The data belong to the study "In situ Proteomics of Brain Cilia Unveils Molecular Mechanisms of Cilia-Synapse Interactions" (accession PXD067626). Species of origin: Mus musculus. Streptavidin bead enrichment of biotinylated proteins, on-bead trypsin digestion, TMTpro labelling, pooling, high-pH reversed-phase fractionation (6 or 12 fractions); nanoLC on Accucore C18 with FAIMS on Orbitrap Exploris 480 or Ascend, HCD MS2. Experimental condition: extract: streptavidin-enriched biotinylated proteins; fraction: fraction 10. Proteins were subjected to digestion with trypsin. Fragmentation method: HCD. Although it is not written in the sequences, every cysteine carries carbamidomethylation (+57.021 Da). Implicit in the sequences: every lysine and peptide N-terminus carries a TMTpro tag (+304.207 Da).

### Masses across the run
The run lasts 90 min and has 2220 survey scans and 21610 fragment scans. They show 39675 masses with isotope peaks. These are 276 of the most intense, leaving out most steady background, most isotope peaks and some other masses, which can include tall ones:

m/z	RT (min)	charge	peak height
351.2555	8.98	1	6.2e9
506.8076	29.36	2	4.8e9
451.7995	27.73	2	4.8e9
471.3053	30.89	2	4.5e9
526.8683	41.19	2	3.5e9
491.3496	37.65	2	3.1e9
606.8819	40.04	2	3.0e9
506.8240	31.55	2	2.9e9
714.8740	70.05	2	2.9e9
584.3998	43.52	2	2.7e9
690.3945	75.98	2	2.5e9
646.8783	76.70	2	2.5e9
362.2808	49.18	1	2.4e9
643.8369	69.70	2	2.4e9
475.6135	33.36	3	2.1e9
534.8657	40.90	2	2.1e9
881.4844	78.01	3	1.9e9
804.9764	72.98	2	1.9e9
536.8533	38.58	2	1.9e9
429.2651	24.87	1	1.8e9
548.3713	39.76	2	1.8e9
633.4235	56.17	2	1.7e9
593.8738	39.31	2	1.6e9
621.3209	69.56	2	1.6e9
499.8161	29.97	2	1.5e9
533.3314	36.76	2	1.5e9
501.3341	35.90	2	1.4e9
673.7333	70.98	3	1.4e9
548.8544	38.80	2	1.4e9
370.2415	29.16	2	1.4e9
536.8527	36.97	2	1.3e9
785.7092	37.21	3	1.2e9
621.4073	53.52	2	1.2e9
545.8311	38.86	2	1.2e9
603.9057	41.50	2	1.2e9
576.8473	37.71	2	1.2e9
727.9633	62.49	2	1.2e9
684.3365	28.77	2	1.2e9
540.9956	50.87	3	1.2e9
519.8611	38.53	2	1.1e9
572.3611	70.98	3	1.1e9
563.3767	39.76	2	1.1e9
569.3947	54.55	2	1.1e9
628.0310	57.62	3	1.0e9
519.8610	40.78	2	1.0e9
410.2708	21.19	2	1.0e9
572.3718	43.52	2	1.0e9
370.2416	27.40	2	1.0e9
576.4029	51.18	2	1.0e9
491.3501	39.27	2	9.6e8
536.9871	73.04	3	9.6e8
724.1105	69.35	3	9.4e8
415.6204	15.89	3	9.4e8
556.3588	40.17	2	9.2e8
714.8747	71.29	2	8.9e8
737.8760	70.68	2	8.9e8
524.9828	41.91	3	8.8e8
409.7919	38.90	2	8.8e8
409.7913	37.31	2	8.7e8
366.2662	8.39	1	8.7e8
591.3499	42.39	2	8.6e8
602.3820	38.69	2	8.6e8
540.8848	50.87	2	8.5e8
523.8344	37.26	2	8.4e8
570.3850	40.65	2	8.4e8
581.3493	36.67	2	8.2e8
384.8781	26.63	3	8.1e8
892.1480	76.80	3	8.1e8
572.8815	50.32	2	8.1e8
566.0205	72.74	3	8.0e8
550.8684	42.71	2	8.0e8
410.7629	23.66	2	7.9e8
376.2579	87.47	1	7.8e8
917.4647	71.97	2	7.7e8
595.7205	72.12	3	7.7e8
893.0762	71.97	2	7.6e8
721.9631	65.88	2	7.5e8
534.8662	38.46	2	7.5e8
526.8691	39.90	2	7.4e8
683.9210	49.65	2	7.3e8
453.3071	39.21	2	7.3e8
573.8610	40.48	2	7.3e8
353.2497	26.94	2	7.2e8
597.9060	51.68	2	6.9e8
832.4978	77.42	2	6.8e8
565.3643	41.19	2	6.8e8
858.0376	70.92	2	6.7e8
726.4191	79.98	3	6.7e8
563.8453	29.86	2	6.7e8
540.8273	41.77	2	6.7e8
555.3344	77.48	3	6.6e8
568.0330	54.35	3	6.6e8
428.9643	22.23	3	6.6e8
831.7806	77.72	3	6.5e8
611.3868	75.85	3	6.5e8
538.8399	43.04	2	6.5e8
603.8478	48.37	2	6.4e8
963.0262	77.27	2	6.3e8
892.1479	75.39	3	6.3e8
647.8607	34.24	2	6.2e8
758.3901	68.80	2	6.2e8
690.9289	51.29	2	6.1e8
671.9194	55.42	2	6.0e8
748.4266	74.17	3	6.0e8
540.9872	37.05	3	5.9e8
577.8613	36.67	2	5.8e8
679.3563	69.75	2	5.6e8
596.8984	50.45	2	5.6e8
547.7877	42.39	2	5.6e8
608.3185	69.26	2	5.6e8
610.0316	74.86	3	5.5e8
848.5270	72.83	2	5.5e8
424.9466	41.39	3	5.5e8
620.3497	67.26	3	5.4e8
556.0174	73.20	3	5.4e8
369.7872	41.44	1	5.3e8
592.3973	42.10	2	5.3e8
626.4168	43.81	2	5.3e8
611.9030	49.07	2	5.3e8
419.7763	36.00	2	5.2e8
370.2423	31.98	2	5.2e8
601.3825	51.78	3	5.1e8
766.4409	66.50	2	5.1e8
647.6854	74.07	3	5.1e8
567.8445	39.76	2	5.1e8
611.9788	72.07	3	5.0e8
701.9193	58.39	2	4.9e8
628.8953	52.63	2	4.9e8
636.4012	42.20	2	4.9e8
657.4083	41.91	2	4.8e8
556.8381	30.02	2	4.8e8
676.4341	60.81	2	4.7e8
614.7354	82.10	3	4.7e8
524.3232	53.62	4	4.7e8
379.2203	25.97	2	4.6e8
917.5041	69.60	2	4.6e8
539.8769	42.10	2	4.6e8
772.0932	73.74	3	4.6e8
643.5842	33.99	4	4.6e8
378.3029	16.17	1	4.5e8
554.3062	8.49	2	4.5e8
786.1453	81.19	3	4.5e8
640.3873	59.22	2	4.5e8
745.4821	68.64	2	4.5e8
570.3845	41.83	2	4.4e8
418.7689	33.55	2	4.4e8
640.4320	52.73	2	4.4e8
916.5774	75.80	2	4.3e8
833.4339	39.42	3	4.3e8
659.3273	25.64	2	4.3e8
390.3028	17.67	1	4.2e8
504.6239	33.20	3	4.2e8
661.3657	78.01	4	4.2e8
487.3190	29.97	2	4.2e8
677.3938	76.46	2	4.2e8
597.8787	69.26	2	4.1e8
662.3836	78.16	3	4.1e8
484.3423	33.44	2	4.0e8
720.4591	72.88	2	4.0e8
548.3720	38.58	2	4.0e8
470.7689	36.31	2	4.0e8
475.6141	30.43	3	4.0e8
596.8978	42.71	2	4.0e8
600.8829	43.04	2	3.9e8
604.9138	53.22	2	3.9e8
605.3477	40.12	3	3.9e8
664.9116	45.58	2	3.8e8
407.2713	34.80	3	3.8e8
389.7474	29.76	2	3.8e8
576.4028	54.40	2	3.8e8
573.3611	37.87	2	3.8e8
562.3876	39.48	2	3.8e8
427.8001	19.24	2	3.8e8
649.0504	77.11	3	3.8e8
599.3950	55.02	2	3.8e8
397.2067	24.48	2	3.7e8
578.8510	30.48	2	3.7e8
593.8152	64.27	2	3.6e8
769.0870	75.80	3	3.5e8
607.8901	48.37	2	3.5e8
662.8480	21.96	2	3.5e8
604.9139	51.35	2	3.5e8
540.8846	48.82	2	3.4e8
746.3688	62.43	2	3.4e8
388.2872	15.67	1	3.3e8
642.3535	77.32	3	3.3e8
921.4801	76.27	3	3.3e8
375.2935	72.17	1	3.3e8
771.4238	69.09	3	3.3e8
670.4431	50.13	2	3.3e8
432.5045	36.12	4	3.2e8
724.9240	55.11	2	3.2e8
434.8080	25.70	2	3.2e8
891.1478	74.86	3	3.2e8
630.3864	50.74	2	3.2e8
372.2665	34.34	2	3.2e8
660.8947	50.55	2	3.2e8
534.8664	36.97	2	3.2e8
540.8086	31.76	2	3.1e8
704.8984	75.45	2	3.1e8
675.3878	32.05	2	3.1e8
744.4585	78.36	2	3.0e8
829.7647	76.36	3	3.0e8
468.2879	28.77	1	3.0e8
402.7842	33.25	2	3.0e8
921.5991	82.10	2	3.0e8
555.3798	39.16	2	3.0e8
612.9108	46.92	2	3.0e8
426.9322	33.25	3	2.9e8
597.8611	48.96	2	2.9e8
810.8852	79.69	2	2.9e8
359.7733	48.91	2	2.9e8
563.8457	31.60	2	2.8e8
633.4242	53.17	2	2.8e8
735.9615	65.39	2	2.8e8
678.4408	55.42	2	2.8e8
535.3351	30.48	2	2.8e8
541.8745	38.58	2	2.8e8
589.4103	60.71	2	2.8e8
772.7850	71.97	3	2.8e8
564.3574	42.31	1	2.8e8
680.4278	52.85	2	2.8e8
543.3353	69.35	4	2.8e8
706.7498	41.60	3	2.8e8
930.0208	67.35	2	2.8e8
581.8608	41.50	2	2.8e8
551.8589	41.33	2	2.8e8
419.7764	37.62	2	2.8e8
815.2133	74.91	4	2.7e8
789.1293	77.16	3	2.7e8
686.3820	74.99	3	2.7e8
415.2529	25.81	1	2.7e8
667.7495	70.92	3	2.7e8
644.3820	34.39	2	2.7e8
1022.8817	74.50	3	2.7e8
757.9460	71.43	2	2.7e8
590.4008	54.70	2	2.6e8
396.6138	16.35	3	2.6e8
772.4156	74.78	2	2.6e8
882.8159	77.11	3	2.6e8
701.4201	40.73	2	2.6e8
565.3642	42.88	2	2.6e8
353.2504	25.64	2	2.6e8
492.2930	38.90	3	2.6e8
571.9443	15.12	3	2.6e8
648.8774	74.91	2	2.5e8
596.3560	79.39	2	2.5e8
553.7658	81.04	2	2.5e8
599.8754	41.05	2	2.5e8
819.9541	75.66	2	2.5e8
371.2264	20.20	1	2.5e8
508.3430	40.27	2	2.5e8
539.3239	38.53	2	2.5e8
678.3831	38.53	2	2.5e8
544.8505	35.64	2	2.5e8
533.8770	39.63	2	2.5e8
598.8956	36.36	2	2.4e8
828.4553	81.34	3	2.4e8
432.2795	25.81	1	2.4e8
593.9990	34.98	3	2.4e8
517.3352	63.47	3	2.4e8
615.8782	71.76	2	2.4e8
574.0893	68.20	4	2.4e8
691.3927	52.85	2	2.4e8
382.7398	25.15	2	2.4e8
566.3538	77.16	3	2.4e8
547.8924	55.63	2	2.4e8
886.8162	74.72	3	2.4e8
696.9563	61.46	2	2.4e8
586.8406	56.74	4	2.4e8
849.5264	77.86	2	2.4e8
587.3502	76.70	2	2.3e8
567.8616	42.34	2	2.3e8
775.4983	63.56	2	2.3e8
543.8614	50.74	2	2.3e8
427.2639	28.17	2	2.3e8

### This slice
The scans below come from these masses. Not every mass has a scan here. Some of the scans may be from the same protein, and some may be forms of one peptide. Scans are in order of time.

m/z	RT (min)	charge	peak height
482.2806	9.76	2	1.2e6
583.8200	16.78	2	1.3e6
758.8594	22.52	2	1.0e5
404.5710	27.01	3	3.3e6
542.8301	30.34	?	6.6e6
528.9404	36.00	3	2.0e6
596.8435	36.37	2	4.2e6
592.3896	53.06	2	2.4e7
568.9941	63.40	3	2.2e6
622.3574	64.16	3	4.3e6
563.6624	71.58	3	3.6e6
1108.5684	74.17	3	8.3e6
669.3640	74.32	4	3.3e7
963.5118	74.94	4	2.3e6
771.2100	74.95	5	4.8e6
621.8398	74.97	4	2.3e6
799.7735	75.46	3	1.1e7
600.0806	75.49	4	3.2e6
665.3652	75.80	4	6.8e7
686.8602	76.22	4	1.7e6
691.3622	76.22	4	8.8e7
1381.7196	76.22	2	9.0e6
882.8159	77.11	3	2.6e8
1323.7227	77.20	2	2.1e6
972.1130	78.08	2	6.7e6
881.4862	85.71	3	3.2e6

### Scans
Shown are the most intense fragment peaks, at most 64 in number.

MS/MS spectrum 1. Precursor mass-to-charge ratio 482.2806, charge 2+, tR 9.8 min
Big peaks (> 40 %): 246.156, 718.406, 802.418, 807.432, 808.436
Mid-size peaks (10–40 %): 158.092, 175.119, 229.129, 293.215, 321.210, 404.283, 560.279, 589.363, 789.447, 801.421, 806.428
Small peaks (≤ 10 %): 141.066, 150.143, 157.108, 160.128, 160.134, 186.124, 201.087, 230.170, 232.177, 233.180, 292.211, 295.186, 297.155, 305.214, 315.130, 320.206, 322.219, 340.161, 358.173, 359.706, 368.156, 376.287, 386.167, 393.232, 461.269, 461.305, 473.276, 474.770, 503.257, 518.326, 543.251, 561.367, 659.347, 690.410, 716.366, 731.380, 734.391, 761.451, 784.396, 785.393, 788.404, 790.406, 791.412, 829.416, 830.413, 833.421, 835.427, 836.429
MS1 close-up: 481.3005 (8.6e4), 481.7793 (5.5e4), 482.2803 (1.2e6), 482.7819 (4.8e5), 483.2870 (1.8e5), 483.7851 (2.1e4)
Rank 1: VGGAEAR (98%)
From: Streptavidin (P22629, Streptomyces avidinii), a common contaminant
Annotated peaks: 157.108 [y1-18] | 158.092 [y1-17] | 175.119 [y1] | 201.087 [int AE] | 229.129 [y2-17] | 246.156 [y2] | 305.214 [tag ion] | 315.130 [int GGAE] | 358.173 [y3-17] | 376.287 [a1] | 404.283 [b1] | 461.305 [b2] | 473.276 [precursor-18^2+] | 503.257 [y5] | 518.326 [b3] | 543.251 [y6-17] | 560.279 [y6] | 561.367 [a4] | 589.363 [b4] | 690.410 [a5] | 718.406 [b5] | 761.451 [a6] | 789.447 [b6]

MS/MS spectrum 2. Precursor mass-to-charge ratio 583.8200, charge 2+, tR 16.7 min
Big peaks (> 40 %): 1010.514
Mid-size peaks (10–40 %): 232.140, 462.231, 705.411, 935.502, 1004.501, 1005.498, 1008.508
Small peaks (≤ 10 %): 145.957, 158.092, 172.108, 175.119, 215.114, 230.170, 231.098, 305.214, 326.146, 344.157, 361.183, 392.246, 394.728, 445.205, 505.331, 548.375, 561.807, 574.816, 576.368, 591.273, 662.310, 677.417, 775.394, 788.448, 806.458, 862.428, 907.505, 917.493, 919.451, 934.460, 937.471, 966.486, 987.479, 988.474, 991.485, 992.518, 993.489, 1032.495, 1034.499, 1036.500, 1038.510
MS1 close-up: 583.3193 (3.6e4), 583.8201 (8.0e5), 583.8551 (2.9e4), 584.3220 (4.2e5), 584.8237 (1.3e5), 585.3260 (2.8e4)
Rank 1: SLAETEGR (99%)
From: Keratin, type I cytoskeletal 10 (KRT10, P13645, Homo sapiens) (or a close relative), a common contaminant
Annotated peaks: 158.092 [y1-17] | 175.119 [y1] | 215.114 [y2-17] | 231.098 [int ET] | 232.140 [y2] | 305.214 [tag ion] | 344.157 [y3-17] | 361.183 [y3] | 392.246 [b1] | 445.205 [y4-17] | 462.231 [y4] | 505.331 [b2] | 548.375 [a3] | 574.816 [precursor-18^2+] | 576.368 [b3] | 591.273 [y5] | 662.310 [y6] | 677.417 [a4] | 705.411 [b4] | 775.394 [y7] | 788.448 [b5-18] | 806.458 [b5] | 907.505 [a6] | 917.493 [b6-18] | 935.502 [b6] | 992.518 [b7]

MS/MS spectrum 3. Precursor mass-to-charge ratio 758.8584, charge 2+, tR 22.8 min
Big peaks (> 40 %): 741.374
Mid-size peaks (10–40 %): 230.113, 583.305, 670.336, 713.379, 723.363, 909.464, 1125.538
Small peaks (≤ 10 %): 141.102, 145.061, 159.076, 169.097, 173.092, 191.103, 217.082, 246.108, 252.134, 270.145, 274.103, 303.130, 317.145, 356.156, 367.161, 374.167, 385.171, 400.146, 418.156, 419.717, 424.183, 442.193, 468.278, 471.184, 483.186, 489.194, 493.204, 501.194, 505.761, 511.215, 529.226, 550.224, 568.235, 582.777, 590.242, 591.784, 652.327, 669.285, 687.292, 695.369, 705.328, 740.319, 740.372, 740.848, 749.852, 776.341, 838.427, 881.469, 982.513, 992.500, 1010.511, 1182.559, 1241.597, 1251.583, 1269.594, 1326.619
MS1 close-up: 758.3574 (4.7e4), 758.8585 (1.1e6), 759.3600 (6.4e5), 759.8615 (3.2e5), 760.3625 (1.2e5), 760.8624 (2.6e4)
Rank 1: YDSAPATDGSGTA (99%)
From: Streptavidin (P22629, Streptomyces avidinii), a common contaminant
Annotated peaks: 141.102 [int AP-28] | 145.061 [int GS] | 159.076 [int SA] | 169.097 [int AP] | 173.092 [y2-18] | 191.103 [y2] | 217.082 [int TD] | 230.113 [y3-18] | 246.108 [int SGT] | 252.134 [int PAT-18] | 270.145 [int PAT] | 274.103 [int DSA] | 303.130 [int GSGT] | 317.145 [y4-18] | 374.167 [y5-18] | 385.171 [int PATD] | 442.193 [int PATDG] | 468.278 [b1] | 489.194 [y6-18] | 529.226 [int PATDGS] | 583.305 [b2] | 590.242 [y7-18] | 652.327 [b3-18] | 670.336 [b3] | 713.379 [a4] | 723.363 [b4-18] | 741.374 [b4] | 749.852 [precursor-18^2+] | 776.341 [y9] | 838.427 [b5] | 881.469 [a6] | 909.464 [b6] | 982.513 [a7] | 992.500 [b7-18] | 1010.511 [b7] | 1125.538 [b8] | 1182.559 [b9] | 1241.597 [a10] | 1251.583 [b10-18] | 1269.594 [b10] | 1326.619 [b11]

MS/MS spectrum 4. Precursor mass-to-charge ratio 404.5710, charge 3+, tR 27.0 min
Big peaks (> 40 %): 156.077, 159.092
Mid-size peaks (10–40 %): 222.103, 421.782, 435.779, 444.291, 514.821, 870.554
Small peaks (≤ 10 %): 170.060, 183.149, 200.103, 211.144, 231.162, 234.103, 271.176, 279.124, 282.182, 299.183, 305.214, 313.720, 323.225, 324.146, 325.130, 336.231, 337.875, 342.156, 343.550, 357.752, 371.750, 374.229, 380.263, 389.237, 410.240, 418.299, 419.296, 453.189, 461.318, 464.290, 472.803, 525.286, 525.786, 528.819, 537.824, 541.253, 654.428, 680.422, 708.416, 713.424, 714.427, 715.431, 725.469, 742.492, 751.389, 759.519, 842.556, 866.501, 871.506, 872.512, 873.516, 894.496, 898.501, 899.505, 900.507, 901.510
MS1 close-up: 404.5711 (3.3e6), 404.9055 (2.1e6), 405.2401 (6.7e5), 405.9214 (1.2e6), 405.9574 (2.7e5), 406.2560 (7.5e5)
Rank 1: RPIAQWH (95%)
From: Synaptotagmin-1 (Syt1, P46096) (or a close relative)
Annotated peaks: 156.077 [y1] | 159.092 [imm W] | 183.149 [int PI-28] | 200.103 [int AQ] | 211.144 [int PI] | 231.162 [b1^2+] | 271.176 [b2-17^2+] | 282.182 [int PIA] | 305.214 [tag ion] | 324.146 [y2-18] | 336.231 [b3^2+] | 342.156 [y2] | 371.750 [b4^2+] | 410.240 [int PIAQ] | 435.779 [b5^2+] | 453.189 [y3-17] | 461.318 [b1] | 528.819 [b6^2+] | 541.253 [y4] | 654.428 [b3-17] | 725.469 [b4-17] | 742.492 [b4] | 751.389 [y6] | 842.556 [a5] | 870.554 [b5]

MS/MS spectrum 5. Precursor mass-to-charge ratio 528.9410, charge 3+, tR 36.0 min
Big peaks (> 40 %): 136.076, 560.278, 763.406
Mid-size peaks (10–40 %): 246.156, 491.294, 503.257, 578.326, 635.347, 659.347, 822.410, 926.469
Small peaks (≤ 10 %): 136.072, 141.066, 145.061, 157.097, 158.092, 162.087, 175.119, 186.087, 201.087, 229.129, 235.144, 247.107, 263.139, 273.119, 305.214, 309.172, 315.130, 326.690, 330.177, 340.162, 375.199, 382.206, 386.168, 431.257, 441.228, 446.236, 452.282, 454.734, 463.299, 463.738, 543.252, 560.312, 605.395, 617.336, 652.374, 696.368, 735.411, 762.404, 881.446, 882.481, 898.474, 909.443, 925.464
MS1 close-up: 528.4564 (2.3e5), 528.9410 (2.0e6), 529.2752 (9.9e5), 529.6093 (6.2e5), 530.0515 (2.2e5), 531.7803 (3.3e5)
Relative to scan 1, the neutral mass is about 621.25 Da heavier. The peaks in common include scan 1's y1, y2, y5 and y6.
Rank 1: WSGQYVGGAEAR (99%)
From: Streptavidin (P22629, Streptomyces avidinii), a common contaminant
Annotated peaks: 136.076 [imm Y] | 145.061 [int SG] | 157.097 [int VG] | 158.092 [y1-17] | 175.119 [y1] | 186.087 [int GQ] | 201.087 [int AE] | 229.129 [y2-17] | 235.144 [int YV-28] | 246.156 [y2] | 263.139 [int YV] | 273.119 [int SGQ] | 305.214 [tag ion] | 315.130 [int GGAE] | 330.177 [y7^2+] | 375.199 [y3] | 446.236 [y4] | 463.299 [a1] | 491.294 [b1] | 503.257 [y5] | 543.252 [y6-17] | 560.278 [y6] | 560.312 [b2-18] | 578.326 [b2] | 617.336 [b3-18] | 635.347 [b3] | 659.347 [y7] | 735.411 [a4] | 763.406 [b4] | 822.410 [y8] | 898.474 [a5] | 909.443 [b5-17] | 926.469 [b5]

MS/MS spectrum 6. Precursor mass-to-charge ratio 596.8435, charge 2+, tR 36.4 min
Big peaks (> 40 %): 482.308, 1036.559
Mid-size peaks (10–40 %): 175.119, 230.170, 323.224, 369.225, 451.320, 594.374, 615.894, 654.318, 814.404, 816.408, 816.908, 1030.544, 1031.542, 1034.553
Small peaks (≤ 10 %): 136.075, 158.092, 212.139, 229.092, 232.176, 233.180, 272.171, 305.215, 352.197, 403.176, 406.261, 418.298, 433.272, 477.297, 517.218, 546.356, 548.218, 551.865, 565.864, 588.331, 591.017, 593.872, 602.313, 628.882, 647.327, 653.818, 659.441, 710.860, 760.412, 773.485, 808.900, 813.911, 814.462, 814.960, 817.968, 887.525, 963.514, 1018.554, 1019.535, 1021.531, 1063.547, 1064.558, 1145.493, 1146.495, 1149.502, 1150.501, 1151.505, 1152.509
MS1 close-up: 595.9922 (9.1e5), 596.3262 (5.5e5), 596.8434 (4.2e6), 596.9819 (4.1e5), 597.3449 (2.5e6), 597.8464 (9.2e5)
Rank 1: QLLNNMR (85%) / something else (15%)
From: Keratin, type I cytoskeletal 10 (KRT10, P13645, Homo sapiens) (or a close relative), a common contaminant
Annotated peaks: 158.092 [y1-17] | 175.119 [y1] | 305.215 [tag ion] | 403.176 [y3-17] | 433.272 [b1] | 517.218 [y4-17] | 546.356 [b2] | 588.331 [precursor-17^2+] | 647.327 [y5] | 659.441 [b3] | 760.412 [y6] | 773.485 [b4] | 887.525 [b5]

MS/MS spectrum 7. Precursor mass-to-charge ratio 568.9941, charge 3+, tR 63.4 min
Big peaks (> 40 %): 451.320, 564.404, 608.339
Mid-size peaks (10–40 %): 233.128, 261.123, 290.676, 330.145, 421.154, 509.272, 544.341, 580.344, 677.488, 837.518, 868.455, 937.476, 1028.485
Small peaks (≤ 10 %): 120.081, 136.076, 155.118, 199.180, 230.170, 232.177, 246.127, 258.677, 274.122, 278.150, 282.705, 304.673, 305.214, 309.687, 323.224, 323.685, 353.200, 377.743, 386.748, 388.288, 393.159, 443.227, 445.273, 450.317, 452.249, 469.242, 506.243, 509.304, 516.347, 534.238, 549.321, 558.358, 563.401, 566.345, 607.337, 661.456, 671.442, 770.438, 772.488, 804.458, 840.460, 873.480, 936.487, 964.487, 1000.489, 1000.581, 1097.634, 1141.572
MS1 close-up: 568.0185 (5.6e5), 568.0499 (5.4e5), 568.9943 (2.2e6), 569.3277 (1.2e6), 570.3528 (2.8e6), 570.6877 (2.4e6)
Rank 1: M(ox)GVPYCIIK (99%)
From: Large ribosomal subunit protein eL8 (Rpl7a, P12970)
Annotated peaks: 136.076 [imm Y] | 233.128 [int PY-28] | 246.127 [int CI-28] | 261.123 [int PY] | 274.122 [int CI] | 282.705 [y2^2+] | 305.214 [tag ion] | 421.154 [int PYC] | 445.273 [b2-64] | 451.320 [y1] | 452.249 [b1] | 509.272 [b2] | 534.238 [int PYCI] | 544.341 [b3-64] | 549.321 [y6^2+] | 564.404 [y2] | 580.344 [a3] | 608.339 [b3] | 677.488 [y3] | 804.458 [b5-64] | 837.518 [y4] | 840.460 [a5] | 868.455 [b5] | 964.487 [b6-64] | 1000.489 [a6] | 1000.581 [y5] | 1028.485 [b6] | 1097.634 [y6] | 1141.572 [b7]

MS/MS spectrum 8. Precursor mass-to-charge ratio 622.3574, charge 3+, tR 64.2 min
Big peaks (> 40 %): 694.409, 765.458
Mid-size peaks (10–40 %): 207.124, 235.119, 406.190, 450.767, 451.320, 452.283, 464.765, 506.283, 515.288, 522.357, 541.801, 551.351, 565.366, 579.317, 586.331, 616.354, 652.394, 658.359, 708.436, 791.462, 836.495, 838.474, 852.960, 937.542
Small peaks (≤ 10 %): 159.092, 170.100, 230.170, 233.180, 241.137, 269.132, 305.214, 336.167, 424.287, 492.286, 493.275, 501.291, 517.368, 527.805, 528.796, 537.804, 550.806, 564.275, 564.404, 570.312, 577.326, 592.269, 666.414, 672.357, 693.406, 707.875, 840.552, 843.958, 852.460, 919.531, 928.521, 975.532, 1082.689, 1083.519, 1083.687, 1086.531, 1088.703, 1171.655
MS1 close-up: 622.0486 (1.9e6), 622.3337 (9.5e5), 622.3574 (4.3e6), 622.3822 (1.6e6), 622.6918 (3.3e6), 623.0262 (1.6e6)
Rank 1: FLEPHTAGWAK (99%)
From: Kinesin-like protein KIF1A (Kif1a, P33173)
Annotated peaks: 159.092 [imm W] | 207.124 [int PH-28] | 235.119 [int PH] | 305.214 [tag ion] | 336.167 [int PHT] | 424.287 [a1] | 451.320 [y1] | 452.283 [b1] | 464.765 [b5^2+] | 506.283 [b6-18^2+] | 515.288 [b6^2+] | 522.357 [y2] | 528.796 [y7-18^2+] | 537.804 [y7^2+] | 541.801 [b7-18^2+] | 550.806 [b7^2+] | 565.366 [b2] | 570.312 [b8-18^2+] | 577.326 [y8-18^2+] | 579.317 [b8^2+] | 586.331 [y8^2+] | 616.354 [precursor-18^3+] | 666.414 [a3] | 672.357 [b9^2+] | 694.409 [b3] | 707.875 [b10^2+] | 708.436 [y3] | 765.458 [y4] | 791.462 [b4] | 836.495 [y5] | 919.531 [y6-18] | 928.521 [b5] | 937.542 [y6] | 1171.655 [y8]

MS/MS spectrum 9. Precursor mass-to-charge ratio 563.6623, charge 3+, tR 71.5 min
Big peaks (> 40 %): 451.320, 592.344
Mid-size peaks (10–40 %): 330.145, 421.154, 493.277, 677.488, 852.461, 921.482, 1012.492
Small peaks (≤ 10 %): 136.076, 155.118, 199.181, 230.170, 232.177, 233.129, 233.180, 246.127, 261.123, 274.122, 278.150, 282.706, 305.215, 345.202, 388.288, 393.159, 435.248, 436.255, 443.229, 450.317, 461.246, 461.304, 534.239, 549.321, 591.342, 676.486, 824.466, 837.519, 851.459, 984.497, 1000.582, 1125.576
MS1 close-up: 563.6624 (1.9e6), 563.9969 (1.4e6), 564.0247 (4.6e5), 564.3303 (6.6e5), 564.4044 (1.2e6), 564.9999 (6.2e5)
Compared with scan 7, this peptide measures about 16.00 Da lighter. Recurring here: scan 7's y1, y2^2+, y3, y4, y5 and y6^2+. Shifted by that mass: that scan's b1 to 436.255, b2 to 493.277, b3 to 592.344, b5 to 852.461, b6 to 1012.492.
Rank 1: MGVPYCIIK (99%)
From: Large ribosomal subunit protein eL8 (Rpl7a, P12970)
Annotated peaks: 136.076 [imm Y] | 233.129 [int PY-28] | 246.127 [int CI-28] | 261.123 [int PY] | 274.122 [int CI] | 282.706 [y2^2+] | 305.215 [tag ion] | 421.154 [int PYC] | 436.255 [b1] | 451.320 [y1] | 493.277 [b2] | 534.239 [int PYCI] | 549.321 [y6^2+] | 592.344 [b3] | 677.488 [y3] | 824.466 [a5] | 837.519 [y4] | 852.461 [b5] | 984.497 [a6] | 1000.582 [y5] | 1012.492 [b6] | 1125.576 [b7]

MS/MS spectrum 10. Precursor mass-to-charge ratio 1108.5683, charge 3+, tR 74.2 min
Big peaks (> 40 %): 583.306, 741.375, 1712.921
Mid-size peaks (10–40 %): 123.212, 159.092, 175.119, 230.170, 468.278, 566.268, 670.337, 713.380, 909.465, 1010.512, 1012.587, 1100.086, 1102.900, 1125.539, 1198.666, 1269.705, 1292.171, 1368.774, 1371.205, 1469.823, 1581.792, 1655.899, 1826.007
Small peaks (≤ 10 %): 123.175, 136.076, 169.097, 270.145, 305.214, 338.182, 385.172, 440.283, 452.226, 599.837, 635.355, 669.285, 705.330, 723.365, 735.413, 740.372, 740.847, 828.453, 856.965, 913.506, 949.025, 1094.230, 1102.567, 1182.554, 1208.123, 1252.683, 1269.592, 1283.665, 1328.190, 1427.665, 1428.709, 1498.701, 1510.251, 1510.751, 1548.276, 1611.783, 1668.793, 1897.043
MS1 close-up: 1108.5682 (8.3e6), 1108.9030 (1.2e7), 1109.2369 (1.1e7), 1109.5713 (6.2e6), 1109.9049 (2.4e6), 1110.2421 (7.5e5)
Rank 1: unknown

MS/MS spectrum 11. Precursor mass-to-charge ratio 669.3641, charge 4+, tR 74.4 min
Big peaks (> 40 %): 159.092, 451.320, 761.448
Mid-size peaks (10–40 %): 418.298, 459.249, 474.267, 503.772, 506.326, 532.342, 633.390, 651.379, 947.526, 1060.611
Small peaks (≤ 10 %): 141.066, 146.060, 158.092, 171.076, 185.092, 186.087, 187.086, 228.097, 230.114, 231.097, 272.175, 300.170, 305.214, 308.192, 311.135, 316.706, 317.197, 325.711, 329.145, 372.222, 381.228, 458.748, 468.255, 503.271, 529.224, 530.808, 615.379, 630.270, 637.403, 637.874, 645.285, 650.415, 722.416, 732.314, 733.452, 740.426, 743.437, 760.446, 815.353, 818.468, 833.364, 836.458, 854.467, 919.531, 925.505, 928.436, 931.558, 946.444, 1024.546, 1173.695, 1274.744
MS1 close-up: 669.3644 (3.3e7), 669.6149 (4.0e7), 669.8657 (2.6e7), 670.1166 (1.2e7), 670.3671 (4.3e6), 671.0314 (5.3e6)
Rank 1: INTQWLLTSGTTEANAW(diox)K (65%) / something else (35%)
From: Streptavidin (P22629, Streptomyces avidinii), a common contaminant, if the peptide is right
Annotated peaks: 158.092 [int AN-28] | 159.092 [imm W] | 186.087 [int AN] | 230.114 [int TQ] | 231.097 [int TE] | 272.175 [int WL-28] | 300.170 [int WL] | 305.214 [tag ion] | 418.298 [b1] | 451.320 [y1] | 532.342 [b2] | 615.379 [b3-18] | 633.390 [b3] | 651.379 [y2-18] | 722.416 [y3-18] | 733.452 [a4] | 740.426 [y3] | 743.437 [b4-18] | 761.448 [b4] | 836.458 [y4-18] | 854.467 [y4] | 919.531 [a5] | 925.505 [y5] | 947.526 [b5] | 1060.611 [b6] | 1173.695 [b7] | 1274.744 [b8]

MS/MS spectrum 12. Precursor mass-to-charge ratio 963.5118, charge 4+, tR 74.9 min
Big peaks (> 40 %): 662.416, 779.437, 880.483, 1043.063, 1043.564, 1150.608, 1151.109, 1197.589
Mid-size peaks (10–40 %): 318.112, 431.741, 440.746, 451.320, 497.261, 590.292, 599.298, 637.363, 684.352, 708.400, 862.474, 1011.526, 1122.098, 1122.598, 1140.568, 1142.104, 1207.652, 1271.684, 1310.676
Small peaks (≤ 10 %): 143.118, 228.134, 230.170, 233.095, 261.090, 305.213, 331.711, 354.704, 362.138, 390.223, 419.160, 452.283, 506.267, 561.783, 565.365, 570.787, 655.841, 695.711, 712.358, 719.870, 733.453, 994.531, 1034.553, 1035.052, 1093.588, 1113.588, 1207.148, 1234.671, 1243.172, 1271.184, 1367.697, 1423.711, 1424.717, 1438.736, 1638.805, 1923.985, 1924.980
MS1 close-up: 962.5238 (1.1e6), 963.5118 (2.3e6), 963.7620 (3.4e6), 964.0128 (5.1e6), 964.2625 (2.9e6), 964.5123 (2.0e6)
Rank 1: FGQAATMEGIGAIGGTPPAFNRPAPGAEFAPNK (99%)
From: Non-POU domain-containing octamer-binding protein (Nono, Q99K48)
Annotated peaks: 228.134 [int GIG] | 233.095 [int TM] | 261.090 [int ME] | 305.213 [tag ion] | 318.112 [int MEG] | 331.711 [y3^2+] | 362.138 [int TME] | 419.160 [int TMEG] | 451.320 [y1] | 452.283 [b1] | 565.365 [y2] | 637.363 [b3] | 662.416 [y3] | 695.711 [y17^3+] | 708.400 [b4] | 733.453 [y4] | 779.437 [b5] | 862.474 [b6-18] | 880.483 [b6] | 994.531 [y16^2+] | 1011.526 [b7] | 1034.553 [y17-17^2+] | 1035.052 [y17-17^2+ isotope] | 1043.063 [y17^2+] | 1043.564 [y17^2+ isotope] | 1093.588 [y18^2+] | 1113.588 [y19-17^2+] | 1122.098 [y19^2+] | 1122.598 [y19^2+ isotope] | 1140.568 [b8] | 1142.104 [y20-17^2+] | 1150.608 [y20^2+] | 1151.109 [y20^2+ isotope] | 1197.589 [b9] | 1207.148 [y21^2+] | 1207.652 [y21^2+ isotope] | 1234.671 [y9] | 1271.184 [y23^2+] | 1271.684 [y23^2+ isotope] | 1310.676 [b10] | 1367.697 [b11] | 1438.736 [b12]

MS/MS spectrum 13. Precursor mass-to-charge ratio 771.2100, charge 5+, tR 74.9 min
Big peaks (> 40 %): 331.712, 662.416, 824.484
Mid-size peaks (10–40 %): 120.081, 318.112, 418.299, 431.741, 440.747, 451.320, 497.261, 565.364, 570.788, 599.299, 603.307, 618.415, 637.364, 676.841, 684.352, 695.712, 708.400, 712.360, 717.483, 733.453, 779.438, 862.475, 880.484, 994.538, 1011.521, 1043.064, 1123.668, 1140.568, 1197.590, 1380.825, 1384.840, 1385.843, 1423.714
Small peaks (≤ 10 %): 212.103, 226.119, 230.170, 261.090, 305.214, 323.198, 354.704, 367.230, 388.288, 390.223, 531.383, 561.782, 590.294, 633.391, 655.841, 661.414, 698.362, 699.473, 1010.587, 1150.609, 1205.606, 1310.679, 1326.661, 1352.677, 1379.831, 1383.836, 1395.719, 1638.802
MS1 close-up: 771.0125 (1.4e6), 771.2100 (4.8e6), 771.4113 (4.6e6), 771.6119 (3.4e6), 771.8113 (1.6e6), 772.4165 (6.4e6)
Rank 1: FGQAATMEGIGAIGGTPPAFNRPAPGAEFAPNK via the M+1 peak (90%)
From: Non-POU domain-containing octamer-binding protein (Nono, Q99K48)
Annotated peaks: 120.081 [imm F] | 212.103 [int PN] | 226.119 [int APG] | 261.090 [int ME] | 305.214 [tag ion] | 318.112 [int MEG] | 323.198 [y3-17^2+] | 331.712 [y3^2+] | 367.230 [y4^2+] | 451.320 [y1] | 565.364 [y2] | 637.364 [b3] | 662.416 [y3] | 695.712 [y17^3+] | 708.400 [b4] | 733.453 [y4] | 779.438 [b5] | 862.475 [b6-18] | 880.484 [b6] | 994.538 [y16^2+] | 1011.521 [b7] | 1043.064 [y17^2+] | 1140.568 [b8] | 1150.609 [y20^2+] | 1197.590 [b9] | 1310.679 [b10]

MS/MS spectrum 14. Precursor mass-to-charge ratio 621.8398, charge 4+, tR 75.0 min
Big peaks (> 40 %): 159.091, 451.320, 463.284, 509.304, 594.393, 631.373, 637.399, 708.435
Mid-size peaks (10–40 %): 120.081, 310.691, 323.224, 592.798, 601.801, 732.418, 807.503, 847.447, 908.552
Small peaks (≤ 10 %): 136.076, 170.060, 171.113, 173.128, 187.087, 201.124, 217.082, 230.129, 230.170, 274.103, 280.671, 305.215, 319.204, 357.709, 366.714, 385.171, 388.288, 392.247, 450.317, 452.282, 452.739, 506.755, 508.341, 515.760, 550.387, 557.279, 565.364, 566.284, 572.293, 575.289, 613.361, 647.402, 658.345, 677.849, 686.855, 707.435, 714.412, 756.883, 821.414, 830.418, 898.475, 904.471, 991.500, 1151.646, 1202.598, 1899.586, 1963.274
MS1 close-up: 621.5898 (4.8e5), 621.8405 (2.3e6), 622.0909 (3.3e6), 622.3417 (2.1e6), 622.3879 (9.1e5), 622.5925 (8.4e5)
Rank 1: SAPATDGSGTALGWTVAWK (99%)
From: Streptavidin (P22629, Streptomyces avidinii), a common contaminant
Annotated peaks: 159.091 [imm W] | 171.113 [int LG] | 173.128 [int TV-28] | 201.124 [int TV] | 217.082 [int TD] | 274.103 [int TDG] | 305.215 [tag ion] | 310.691 [y2-17^2+] | 319.204 [y2^2+] | 385.171 [int PATD] | 392.247 [b1] | 451.320 [y1] | 463.284 [b2] | 613.361 [b4-18] | 631.373 [b4] | 637.399 [y2] | 708.435 [y3] | 714.412 [b5-18] | 732.418 [b5] | 807.503 [y4] | 847.447 [b6] | 904.471 [b7] | 908.552 [y5] | 991.500 [b8] | 1151.646 [y7] | 1202.598 [b11-18]

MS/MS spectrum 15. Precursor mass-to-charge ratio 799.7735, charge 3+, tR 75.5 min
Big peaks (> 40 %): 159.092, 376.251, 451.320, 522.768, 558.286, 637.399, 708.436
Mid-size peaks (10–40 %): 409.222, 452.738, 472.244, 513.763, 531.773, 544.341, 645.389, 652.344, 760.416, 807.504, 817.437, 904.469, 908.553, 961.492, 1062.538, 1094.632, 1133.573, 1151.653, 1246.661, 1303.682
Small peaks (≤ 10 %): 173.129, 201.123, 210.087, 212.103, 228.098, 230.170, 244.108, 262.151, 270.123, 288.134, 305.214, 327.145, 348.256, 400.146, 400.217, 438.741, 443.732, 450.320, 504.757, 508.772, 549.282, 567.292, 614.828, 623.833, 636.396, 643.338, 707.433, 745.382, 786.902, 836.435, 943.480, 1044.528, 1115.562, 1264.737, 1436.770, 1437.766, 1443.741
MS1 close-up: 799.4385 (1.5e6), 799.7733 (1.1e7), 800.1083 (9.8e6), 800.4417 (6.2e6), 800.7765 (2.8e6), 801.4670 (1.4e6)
Relative to scan 14, the neutral mass is about 87.03 Da lighter. Shared peaks include that scan's y1, y2, y3, y4, y5 and y7. Shifted by that mass: that scan's b2 to 376.251 (b1 here), b4 to 544.341 (b3 here), b5 to 645.389 (b4 here), b6 to 760.416 (b5 here), b7 to 817.437 (b6 here).
Rank 1: APATDGSGTALGWTVAWK (99%)
From: Streptavidin (P22629, Streptomyces avidinii), a common contaminant
Annotated peaks: 159.092 [imm W] | 173.129 [int TV-28] | 201.123 [int TV] | 244.108 [int GW] | 270.123 [int WT-18] | 288.134 [int WT] | 305.214 [tag ion] | 348.256 [a1] | 376.251 [b1] | 451.320 [y1] | 544.341 [b3] | 637.399 [y2] | 645.389 [b4] | 708.436 [y3] | 760.416 [b5] | 807.504 [y4] | 817.437 [b6] | 904.469 [b7] | 908.553 [y5] | 943.480 [b8-18] | 961.492 [b8] | 1044.528 [b9-18] | 1062.538 [b9] | 1094.632 [y6] | 1115.562 [b10-18] | 1133.573 [b10] | 1151.653 [y7] | 1246.661 [b11] | 1264.737 [y8] | 1303.682 [b12]

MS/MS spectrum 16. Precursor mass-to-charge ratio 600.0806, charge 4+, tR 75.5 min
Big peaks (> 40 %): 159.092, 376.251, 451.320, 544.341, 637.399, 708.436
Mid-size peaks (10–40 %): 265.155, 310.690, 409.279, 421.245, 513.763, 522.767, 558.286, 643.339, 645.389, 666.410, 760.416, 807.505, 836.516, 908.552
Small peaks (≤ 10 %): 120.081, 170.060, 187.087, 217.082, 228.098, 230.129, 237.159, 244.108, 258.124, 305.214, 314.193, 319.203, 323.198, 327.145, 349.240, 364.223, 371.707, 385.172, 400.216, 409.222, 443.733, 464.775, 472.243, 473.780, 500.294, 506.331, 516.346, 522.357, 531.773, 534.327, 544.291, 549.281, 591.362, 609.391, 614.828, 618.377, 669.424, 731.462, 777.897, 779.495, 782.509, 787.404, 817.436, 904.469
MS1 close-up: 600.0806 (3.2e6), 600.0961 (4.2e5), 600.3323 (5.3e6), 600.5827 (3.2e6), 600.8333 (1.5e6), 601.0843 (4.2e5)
The same neutral mass as scan 15, at another charge and at about the same time. Recurring here: that scan's b5, b6, b7, y1, y2, y3, y4 and y5.
Rank 1: APATDGSGTALGWTVAWK (99%)
From: Streptavidin (P22629, Streptomyces avidinii), a common contaminant
Annotated peaks: 159.092 [imm W] | 217.082 [int TD] | 230.129 [int AW-28] | 244.108 [int GW] | 258.124 [int AW] | 305.214 [tag ion] | 310.690 [y2-17^2+] | 319.203 [y2^2+] | 376.251 [b1] | 385.172 [int PATD] | 451.320 [y1] | 516.346 [a3] | 544.341 [b3] | 637.399 [y2] | 645.389 [b4] | 708.436 [y3] | 760.416 [b5] | 807.505 [y4] | 817.436 [b6] | 904.469 [b7] | 908.552 [y5]

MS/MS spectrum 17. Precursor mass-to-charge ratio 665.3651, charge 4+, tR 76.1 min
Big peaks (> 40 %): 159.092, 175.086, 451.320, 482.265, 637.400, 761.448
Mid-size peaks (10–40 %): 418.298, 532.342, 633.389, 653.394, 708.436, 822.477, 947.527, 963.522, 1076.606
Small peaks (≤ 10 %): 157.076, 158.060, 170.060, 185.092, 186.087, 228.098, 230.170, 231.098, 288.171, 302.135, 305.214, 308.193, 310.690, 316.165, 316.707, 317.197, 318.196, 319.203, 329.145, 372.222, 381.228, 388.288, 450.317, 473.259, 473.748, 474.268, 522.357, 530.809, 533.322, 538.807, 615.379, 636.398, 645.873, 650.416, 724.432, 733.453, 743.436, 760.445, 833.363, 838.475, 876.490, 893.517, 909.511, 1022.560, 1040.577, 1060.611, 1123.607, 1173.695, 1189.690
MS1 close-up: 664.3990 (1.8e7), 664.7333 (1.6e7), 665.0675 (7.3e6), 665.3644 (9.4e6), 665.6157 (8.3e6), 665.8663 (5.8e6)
Rank 1: INTQW(ox)LLTSGTTEANAWK (75%) / something else (25%)
From: Streptavidin (P22629, Streptomyces avidinii), a common contaminant, if the peptide is right
Annotated peaks: 159.092 [imm W] | 186.087 [int AN] | 231.098 [int TE] | 288.171 [int W(ox)L-28] | 302.135 [int TEA] | 305.214 [tag ion] | 310.690 [y2-17^2+] | 316.165 [int W(ox)L] | 319.203 [y2^2+] | 418.298 [b1] | 451.320 [y1] | 532.342 [b2] | 615.379 [b3-18] | 633.389 [b3] | 637.400 [y2] | 708.436 [y3] | 733.453 [a4] | 743.436 [b4-18] | 761.448 [b4] | 822.477 [y4] | 876.490 [y5-17] | 893.517 [y5] | 963.522 [b5] | 1022.560 [y6] | 1076.606 [b6] | 1123.607 [y7] | 1189.690 [b7]

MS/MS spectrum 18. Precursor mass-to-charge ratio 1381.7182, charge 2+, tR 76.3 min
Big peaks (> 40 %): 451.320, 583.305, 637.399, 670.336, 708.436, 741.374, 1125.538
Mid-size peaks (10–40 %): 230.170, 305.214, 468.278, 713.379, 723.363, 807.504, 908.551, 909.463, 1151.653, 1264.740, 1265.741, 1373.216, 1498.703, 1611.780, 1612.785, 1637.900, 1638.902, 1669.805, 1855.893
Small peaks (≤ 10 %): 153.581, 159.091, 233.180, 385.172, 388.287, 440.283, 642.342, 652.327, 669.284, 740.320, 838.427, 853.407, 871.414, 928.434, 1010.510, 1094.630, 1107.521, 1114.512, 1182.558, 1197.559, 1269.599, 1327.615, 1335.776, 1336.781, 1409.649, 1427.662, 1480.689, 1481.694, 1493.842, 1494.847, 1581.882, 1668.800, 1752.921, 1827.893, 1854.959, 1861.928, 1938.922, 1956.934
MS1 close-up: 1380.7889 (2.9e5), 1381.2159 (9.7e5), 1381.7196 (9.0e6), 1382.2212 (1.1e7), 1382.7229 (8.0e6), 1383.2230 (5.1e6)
Against scan 14, this peptide measures about 278.09 Da heavier. Shared peaks include scan 14's y1, y2, y3, y4, y5 and y7. Moved by the same mass: that scan's b1 to 670.336 (b3 here), b2 to 741.374 (b4 here), b4 to 909.463 (b6 here), b5 to 1010.510 (b7 here), b6 to 1125.538 (b8 here).
Rank 1: YDSAPATDGSGTALGWTVAWK (99%)
From: Streptavidin (P22629, Streptomyces avidinii), a common contaminant
Annotated peaks: 159.091 [imm W] | 305.214 [tag ion] | 385.172 [int PATD] | 440.283 [a1] | 451.320 [y1] | 468.278 [b1] | 583.305 [b2] | 637.399 [y2] | 642.342 [a3] | 652.327 [b3-18] | 670.336 [b3] | 708.436 [y3] | 713.379 [a4] | 723.363 [b4-18] | 741.374 [b4] | 807.504 [y4] | 838.427 [b5] | 908.551 [y5] | 909.463 [b6] | 1010.510 [b7] | 1094.630 [y6] | 1107.521 [b8-18] | 1125.538 [b8] | 1151.653 [y7] | 1182.558 [b9] | 1264.740 [y8] | 1265.741 [y8 isotope] | 1269.599 [b10] | 1335.776 [y9] | 1336.781 [y9 isotope] | 1373.216 [precursor-17^2+] | 1409.649 [b12-18] | 1427.662 [b12] | 1480.689 [b13-18] | 1481.694 [b13-18 isotope] | 1493.842 [y11] | 1498.703 [b13] | 1611.780 [b14] | 1612.785 [b14 isotope] | 1637.900 [y13] | 1638.902 [y13 isotope] | 1668.800 [b15] | 1669.805 [b15 isotope] | 1752.921 [y14]

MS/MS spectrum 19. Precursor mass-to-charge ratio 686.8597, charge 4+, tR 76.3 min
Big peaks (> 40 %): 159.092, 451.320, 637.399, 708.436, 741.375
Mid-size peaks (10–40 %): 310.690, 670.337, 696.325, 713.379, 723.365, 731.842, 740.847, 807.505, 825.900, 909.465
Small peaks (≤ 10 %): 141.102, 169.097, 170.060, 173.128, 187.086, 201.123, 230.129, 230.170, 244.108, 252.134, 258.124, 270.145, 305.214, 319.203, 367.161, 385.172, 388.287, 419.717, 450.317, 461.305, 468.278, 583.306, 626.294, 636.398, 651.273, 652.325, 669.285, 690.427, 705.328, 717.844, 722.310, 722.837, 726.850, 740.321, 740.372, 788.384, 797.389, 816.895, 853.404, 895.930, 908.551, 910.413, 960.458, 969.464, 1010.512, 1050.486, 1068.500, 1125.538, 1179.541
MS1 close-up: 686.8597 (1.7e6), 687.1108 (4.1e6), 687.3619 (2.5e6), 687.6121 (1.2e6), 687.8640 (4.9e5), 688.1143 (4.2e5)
Relative to scan 18, the neutral mass is about 18.01 Da lighter. Shared peaks include that scan's b6, b7, b8, y1, y2, y3, y4 and y5.
Rank 1: YDSAPATDGS(-h2o)GTALGWTVAWK (60%) / YDSAPATDGSGT(-h2o)ALGWTVAWK (20%) / YDSAPATD(-h2o)GSGTALGWTVAWK (5%) / something else (15%)
The doubt is over which residue is modified.
From: Streptavidin (P22629, Streptomyces avidinii), a common contaminant
Annotated peaks, taking the likeliest candidate: 141.102 [int AP-28] | 159.092 [imm W] | 169.097 [int AP] | 173.128 [int TV-28] | 201.123 [int TV] | 230.129 [int AW-28] | 244.108 [int GW] | 252.134 [int PAT-18] | 258.124 [int AW] | 270.145 [int PAT] | 305.214 [tag ion] | 310.690 [y2-17^2+] | 319.203 [y2^2+] | 385.172 [int PATD] | 451.320 [y1] | 468.278 [b1] | 583.306 [b2] | 637.399 [y2] | 652.325 [b3-18] | 670.337 [b3] | 690.427 [y3-18] | 708.436 [y3] | 713.379 [a4] | 723.365 [b4-18] | 741.375 [b4] | 807.505 [y4] | 908.551 [y5] | 909.465 [b6] | 1010.512 [b7] | 1125.538 [b8]

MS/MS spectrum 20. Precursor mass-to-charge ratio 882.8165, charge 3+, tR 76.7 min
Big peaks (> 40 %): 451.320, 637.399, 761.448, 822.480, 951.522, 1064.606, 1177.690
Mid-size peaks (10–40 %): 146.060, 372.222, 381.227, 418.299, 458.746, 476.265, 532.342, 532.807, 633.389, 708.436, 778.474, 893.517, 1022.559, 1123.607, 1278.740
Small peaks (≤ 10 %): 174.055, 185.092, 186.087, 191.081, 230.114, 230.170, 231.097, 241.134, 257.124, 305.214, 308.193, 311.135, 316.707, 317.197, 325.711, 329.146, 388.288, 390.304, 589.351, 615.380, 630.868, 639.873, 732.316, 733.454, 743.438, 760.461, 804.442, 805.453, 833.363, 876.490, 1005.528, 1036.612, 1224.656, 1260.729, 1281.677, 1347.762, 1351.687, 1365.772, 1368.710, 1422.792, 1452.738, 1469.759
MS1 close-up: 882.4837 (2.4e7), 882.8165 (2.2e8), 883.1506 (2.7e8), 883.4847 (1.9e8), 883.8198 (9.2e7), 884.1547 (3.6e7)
Rank 1: INTQW(kyn)LLTSGTTEANAWK (90%)
From: Streptavidin (P22629, Streptomyces avidinii), a common contaminant
Annotated peaks: 186.087 [int AN] | 230.114 [int TQ] | 231.097 [int TE] | 257.124 [int ANA] | 305.214 [tag ion] | 390.304 [a1] | 418.299 [b1] | 451.320 [y1] | 532.342 [b2] | 615.380 [b3-18] | 633.389 [b3] | 637.399 [y2] | 708.436 [y3] | 733.454 [a4] | 743.438 [b4-18] | 761.448 [b4] | 805.453 [y4-17] | 822.480 [y4] | 876.490 [y5-17] | 893.517 [y5] | 951.522 [b5] | 1005.528 [y6-17] | 1022.559 [y6] | 1036.612 [a6] | 1064.606 [b6] | 1123.607 [y7] | 1177.690 [b7] | 1224.656 [y8] | 1260.729 [b8-18] | 1278.740 [b8] | 1281.677 [y9] | 1347.762 [b9-18] | 1351.687 [y10-17] | 1365.772 [b9] | 1368.710 [y10] | 1422.792 [b10] | 1452.738 [y11-17] | 1469.759 [y11]

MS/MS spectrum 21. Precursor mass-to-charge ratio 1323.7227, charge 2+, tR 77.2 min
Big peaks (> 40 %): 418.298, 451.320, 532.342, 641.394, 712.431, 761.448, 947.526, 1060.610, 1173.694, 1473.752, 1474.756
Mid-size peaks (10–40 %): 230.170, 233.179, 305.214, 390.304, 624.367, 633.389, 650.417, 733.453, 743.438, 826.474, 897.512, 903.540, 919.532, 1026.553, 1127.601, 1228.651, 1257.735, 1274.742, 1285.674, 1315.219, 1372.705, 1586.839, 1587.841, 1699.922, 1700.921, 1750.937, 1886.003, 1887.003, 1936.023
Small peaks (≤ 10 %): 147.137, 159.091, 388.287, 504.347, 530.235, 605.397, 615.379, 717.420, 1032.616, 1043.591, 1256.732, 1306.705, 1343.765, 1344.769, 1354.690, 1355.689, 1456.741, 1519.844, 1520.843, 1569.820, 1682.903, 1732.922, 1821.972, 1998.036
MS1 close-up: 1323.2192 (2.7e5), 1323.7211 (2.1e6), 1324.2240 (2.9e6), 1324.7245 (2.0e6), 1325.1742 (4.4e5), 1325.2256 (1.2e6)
Same neutral mass as scan 20, in a different charge state and at about the same time. A modification may sit on another residue here, which would move the fragments between the two sites. Shared peaks include that scan's b1, b2, b3, b4 and y1.
Rank 1: INTQWLLTSGTTEANAW(kyn)K (90%)
From: Streptavidin (P22629, Streptomyces avidinii), a common contaminant
Annotated peaks: 159.091 [imm W] | 305.214 [tag ion] | 390.304 [a1] | 418.298 [b1] | 451.320 [y1] | 504.347 [a2] | 530.235 [int NTQW] | 532.342 [b2] | 605.397 [a3] | 615.379 [b3-18] | 624.367 [y2-17] | 633.389 [b3] | 641.394 [y2] | 712.431 [y3] | 733.453 [a4] | 743.438 [b4-18] | 761.448 [b4] | 826.474 [y4] | 897.512 [y5] | 919.532 [a5] | 947.526 [b5] | 1026.553 [y6] | 1032.616 [a6] | 1043.591 [b6-17] | 1060.610 [b6] | 1127.601 [y7] | 1173.694 [b7] | 1228.651 [y8] | 1256.732 [b8-18] | 1257.735 [b8-18 isotope] | 1274.742 [b8] | 1285.674 [y9] | 1315.219 [precursor-17^2+] | 1343.765 [b9-18] | 1344.769 [b9-18 isotope] | 1354.690 [y10-18] | 1355.689 [y10-18 isotope] | 1372.705 [y10] | 1473.752 [y11] | 1474.756 [y11 isotope] | 1519.844 [b11] | 1520.843 [b11 isotope] | 1569.820 [y12-17] | 1586.839 [y12] | 1587.841 [y12 isotope] | 1682.903 [y13-17] | 1699.922 [y13] | 1700.921 [y13 isotope] | 1732.922 [b13-17] | 1886.003 [y14]

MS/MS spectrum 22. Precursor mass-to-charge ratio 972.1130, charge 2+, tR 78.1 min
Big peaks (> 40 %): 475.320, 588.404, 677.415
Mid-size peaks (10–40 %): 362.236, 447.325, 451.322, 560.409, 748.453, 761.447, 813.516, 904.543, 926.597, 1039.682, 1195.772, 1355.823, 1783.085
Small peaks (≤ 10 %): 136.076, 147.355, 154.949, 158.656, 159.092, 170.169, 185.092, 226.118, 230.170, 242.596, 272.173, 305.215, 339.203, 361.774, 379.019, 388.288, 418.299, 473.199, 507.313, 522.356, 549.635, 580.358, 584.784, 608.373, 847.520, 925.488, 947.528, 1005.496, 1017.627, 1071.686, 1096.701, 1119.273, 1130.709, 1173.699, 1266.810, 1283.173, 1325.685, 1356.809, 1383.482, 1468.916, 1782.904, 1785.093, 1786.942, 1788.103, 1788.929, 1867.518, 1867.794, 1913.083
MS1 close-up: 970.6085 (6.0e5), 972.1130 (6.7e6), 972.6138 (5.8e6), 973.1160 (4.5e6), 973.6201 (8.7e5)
Rank 1: GLIPQLIGVAPEK (50%) / GLLPQLLGVAPEK (50%)
These differ only by I and L, which have the same mass.
From: Electrogenic aspartate/glutamate antiporter SLC25A12, mitochondrial (Slc25a12, Q8BH59) (or a close relative)
Annotated peaks, taking the likeliest candidate: 226.118 [int PQ] | 305.215 [tag ion] | 339.203 [int IPQ] | 362.236 [b1] | 447.325 [a2] | 451.322 [y1] | 475.320 [b2] | 560.409 [a3] | 580.358 [y2] | 588.404 [b3] | 608.373 [int PQLIGV] | 677.415 [y3] | 748.453 [y4] | 813.516 [b5] | 847.520 [y5] | 904.543 [y6] | 926.597 [b6] | 1017.627 [y7] | 1039.682 [b7] | 1096.701 [b8] | 1130.709 [y8] | 1195.772 [b9] | 1266.810 [b10] | 1355.823 [y10] | 1468.916 [y11]

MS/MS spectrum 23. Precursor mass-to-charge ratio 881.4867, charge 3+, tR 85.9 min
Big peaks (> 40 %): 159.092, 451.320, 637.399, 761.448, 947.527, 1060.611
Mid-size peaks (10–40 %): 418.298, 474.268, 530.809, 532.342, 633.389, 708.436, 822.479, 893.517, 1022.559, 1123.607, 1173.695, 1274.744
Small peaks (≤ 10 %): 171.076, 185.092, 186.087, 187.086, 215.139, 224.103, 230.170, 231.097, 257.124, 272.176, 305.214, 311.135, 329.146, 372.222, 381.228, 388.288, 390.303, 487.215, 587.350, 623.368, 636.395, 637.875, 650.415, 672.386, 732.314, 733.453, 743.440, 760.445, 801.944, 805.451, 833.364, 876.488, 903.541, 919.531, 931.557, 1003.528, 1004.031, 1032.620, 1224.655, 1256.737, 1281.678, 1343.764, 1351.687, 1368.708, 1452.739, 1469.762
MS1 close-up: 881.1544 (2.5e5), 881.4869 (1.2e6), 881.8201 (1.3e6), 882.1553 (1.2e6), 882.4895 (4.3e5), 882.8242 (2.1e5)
Relative to scan 20, the neutral mass is about 3.99 Da lighter. The peaks in common include that scan's y4, y5, y6, y7, y8, y9, y10 and y11. Moved by the same mass: that scan's b5 to 947.527, b6 to 1060.611, b7 to 1173.695, b8 to 1274.744.
Rank 1: INTQWLLTSGTTEANAWK (99%)
From: Streptavidin (P22629, Streptomyces avidinii), a common contaminant
Annotated peaks: 159.092 [imm W] | 186.087 [int AN] | 215.139 [int LT] | 231.097 [int TE] | 257.124 [int ANA] | 305.214 [tag ion] | 390.303 [a1] | 418.298 [b1] | 451.320 [y1] | 532.342 [b2] | 633.389 [b3] | 637.399 [y2] | 708.436 [y3] | 733.453 [a4] | 743.440 [b4-18] | 761.448 [b4] | 805.451 [y4-17] | 822.479 [y4] | 876.488 [y5-17] | 893.517 [y5] | 919.531 [a5] | 947.527 [b5] | 1022.559 [y6] | 1032.620 [a6] | 1060.611 [b6] | 1123.607 [y7] | 1173.695 [b7] | 1224.655 [y8] | 1256.737 [b8-18] | 1274.744 [b8] | 1281.678 [y9] | 1343.764 [b9-18] | 1351.687 [y10-17] | 1368.708 [y10] | 1452.739 [y11-17] | 1469.762 [y11]

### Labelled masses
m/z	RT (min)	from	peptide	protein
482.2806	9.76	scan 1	VGGAEAR	Streptavidin (P22629) of Streptomyces avidinii, a contaminant
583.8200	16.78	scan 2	SLAETEGR	KRT10 of Homo sapiens (or a close relative), a contaminant
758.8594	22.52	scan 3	YDSAPATDGSGTA	Streptavidin (P22629) of Streptomyces avidinii, a contaminant
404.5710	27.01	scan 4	RPIAQWH	Syt1 (or a close relative)
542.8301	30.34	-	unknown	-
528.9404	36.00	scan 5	WSGQYVGGAEAR	Streptavidin (P22629) of Streptomyces avidinii, a contaminant
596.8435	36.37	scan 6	QLLNNMR	KRT10 of Homo sapiens (or a close relative), a contaminant
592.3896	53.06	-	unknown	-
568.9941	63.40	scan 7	M(ox)GVPYCIIK	Rpl7a
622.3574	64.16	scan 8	FLEPHTAGWAK	Kif1a
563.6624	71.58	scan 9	MGVPYCIIK	Rpl7a
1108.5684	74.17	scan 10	unknown	-
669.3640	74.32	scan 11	INTQWLLTSGTTEANAW(diox)K (uncertain)	Streptavidin (P22629) of Streptomyces avidinii, a contaminant, if the peptide is right
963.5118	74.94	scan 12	FGQAATMEGIGAIGGTPPAFNRPAPGAEFAPNK	Nono
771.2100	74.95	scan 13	FGQAATMEGIGAIGGTPPAFNRPAPGAEFAPNK via the M+1 peak	Nono
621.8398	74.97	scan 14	SAPATDGSGTALGWTVAWK	Streptavidin (P22629) of Streptomyces avidinii, a contaminant
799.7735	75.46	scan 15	APATDGSGTALGWTVAWK	Streptavidin (P22629) of Streptomyces avidinii, a contaminant
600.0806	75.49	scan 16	APATDGSGTALGWTVAWK	Streptavidin (P22629) of Streptomyces avidinii, a contaminant
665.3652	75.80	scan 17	INTQW(ox)LLTSGTTEANAWK (uncertain)	Streptavidin (P22629) of Streptomyces avidinii, a contaminant, if the peptide is right
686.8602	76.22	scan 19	YDSAPATDGS(-h2o)GTALGWTVAWK (site uncertain)	Streptavidin (P22629) of Streptomyces avidinii, a contaminant
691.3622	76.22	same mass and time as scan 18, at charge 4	YDSAPATDGSGTALGWTVAWK	Streptavidin (P22629) of Streptomyces avidinii, a contaminant
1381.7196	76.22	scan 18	YDSAPATDGSGTALGWTVAWK	Streptavidin (P22629) of Streptomyces avidinii, a contaminant
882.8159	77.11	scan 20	INTQW(kyn)LLTSGTTEANAWK	Streptavidin (P22629) of Streptomyces avidinii, a contaminant
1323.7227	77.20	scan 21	INTQWLLTSGTTEANAW(kyn)K	Streptavidin (P22629) of Streptomyces avidinii, a contaminant
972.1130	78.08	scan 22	GLIPQLIGVAPEK (I or L uncertain)	Slc25a12 (or a close relative)
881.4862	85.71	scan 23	INTQWLLTSGTTEANAWK	Streptavidin (P22629) of Streptomyces avidinii, a contaminant

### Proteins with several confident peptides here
- Scans 1, 3, 5, 14, 15, 16, 18, 19, 20, 21 and 23: 7 peptides of Streptavidin (P22629, Streptomyces avidinii), a common contaminant. These scans cover residues 84-104 and 116-145 of its 183 residues. Scans 11 and 17 may belong here too.
- Scans 2 and 6: 2 peptides of Keratin, type I cytoskeletal 10 (KRT10, P13645, Homo sapiens), a common contaminant. These scans cover residues 316-322 and 392-399 of its 584 residues.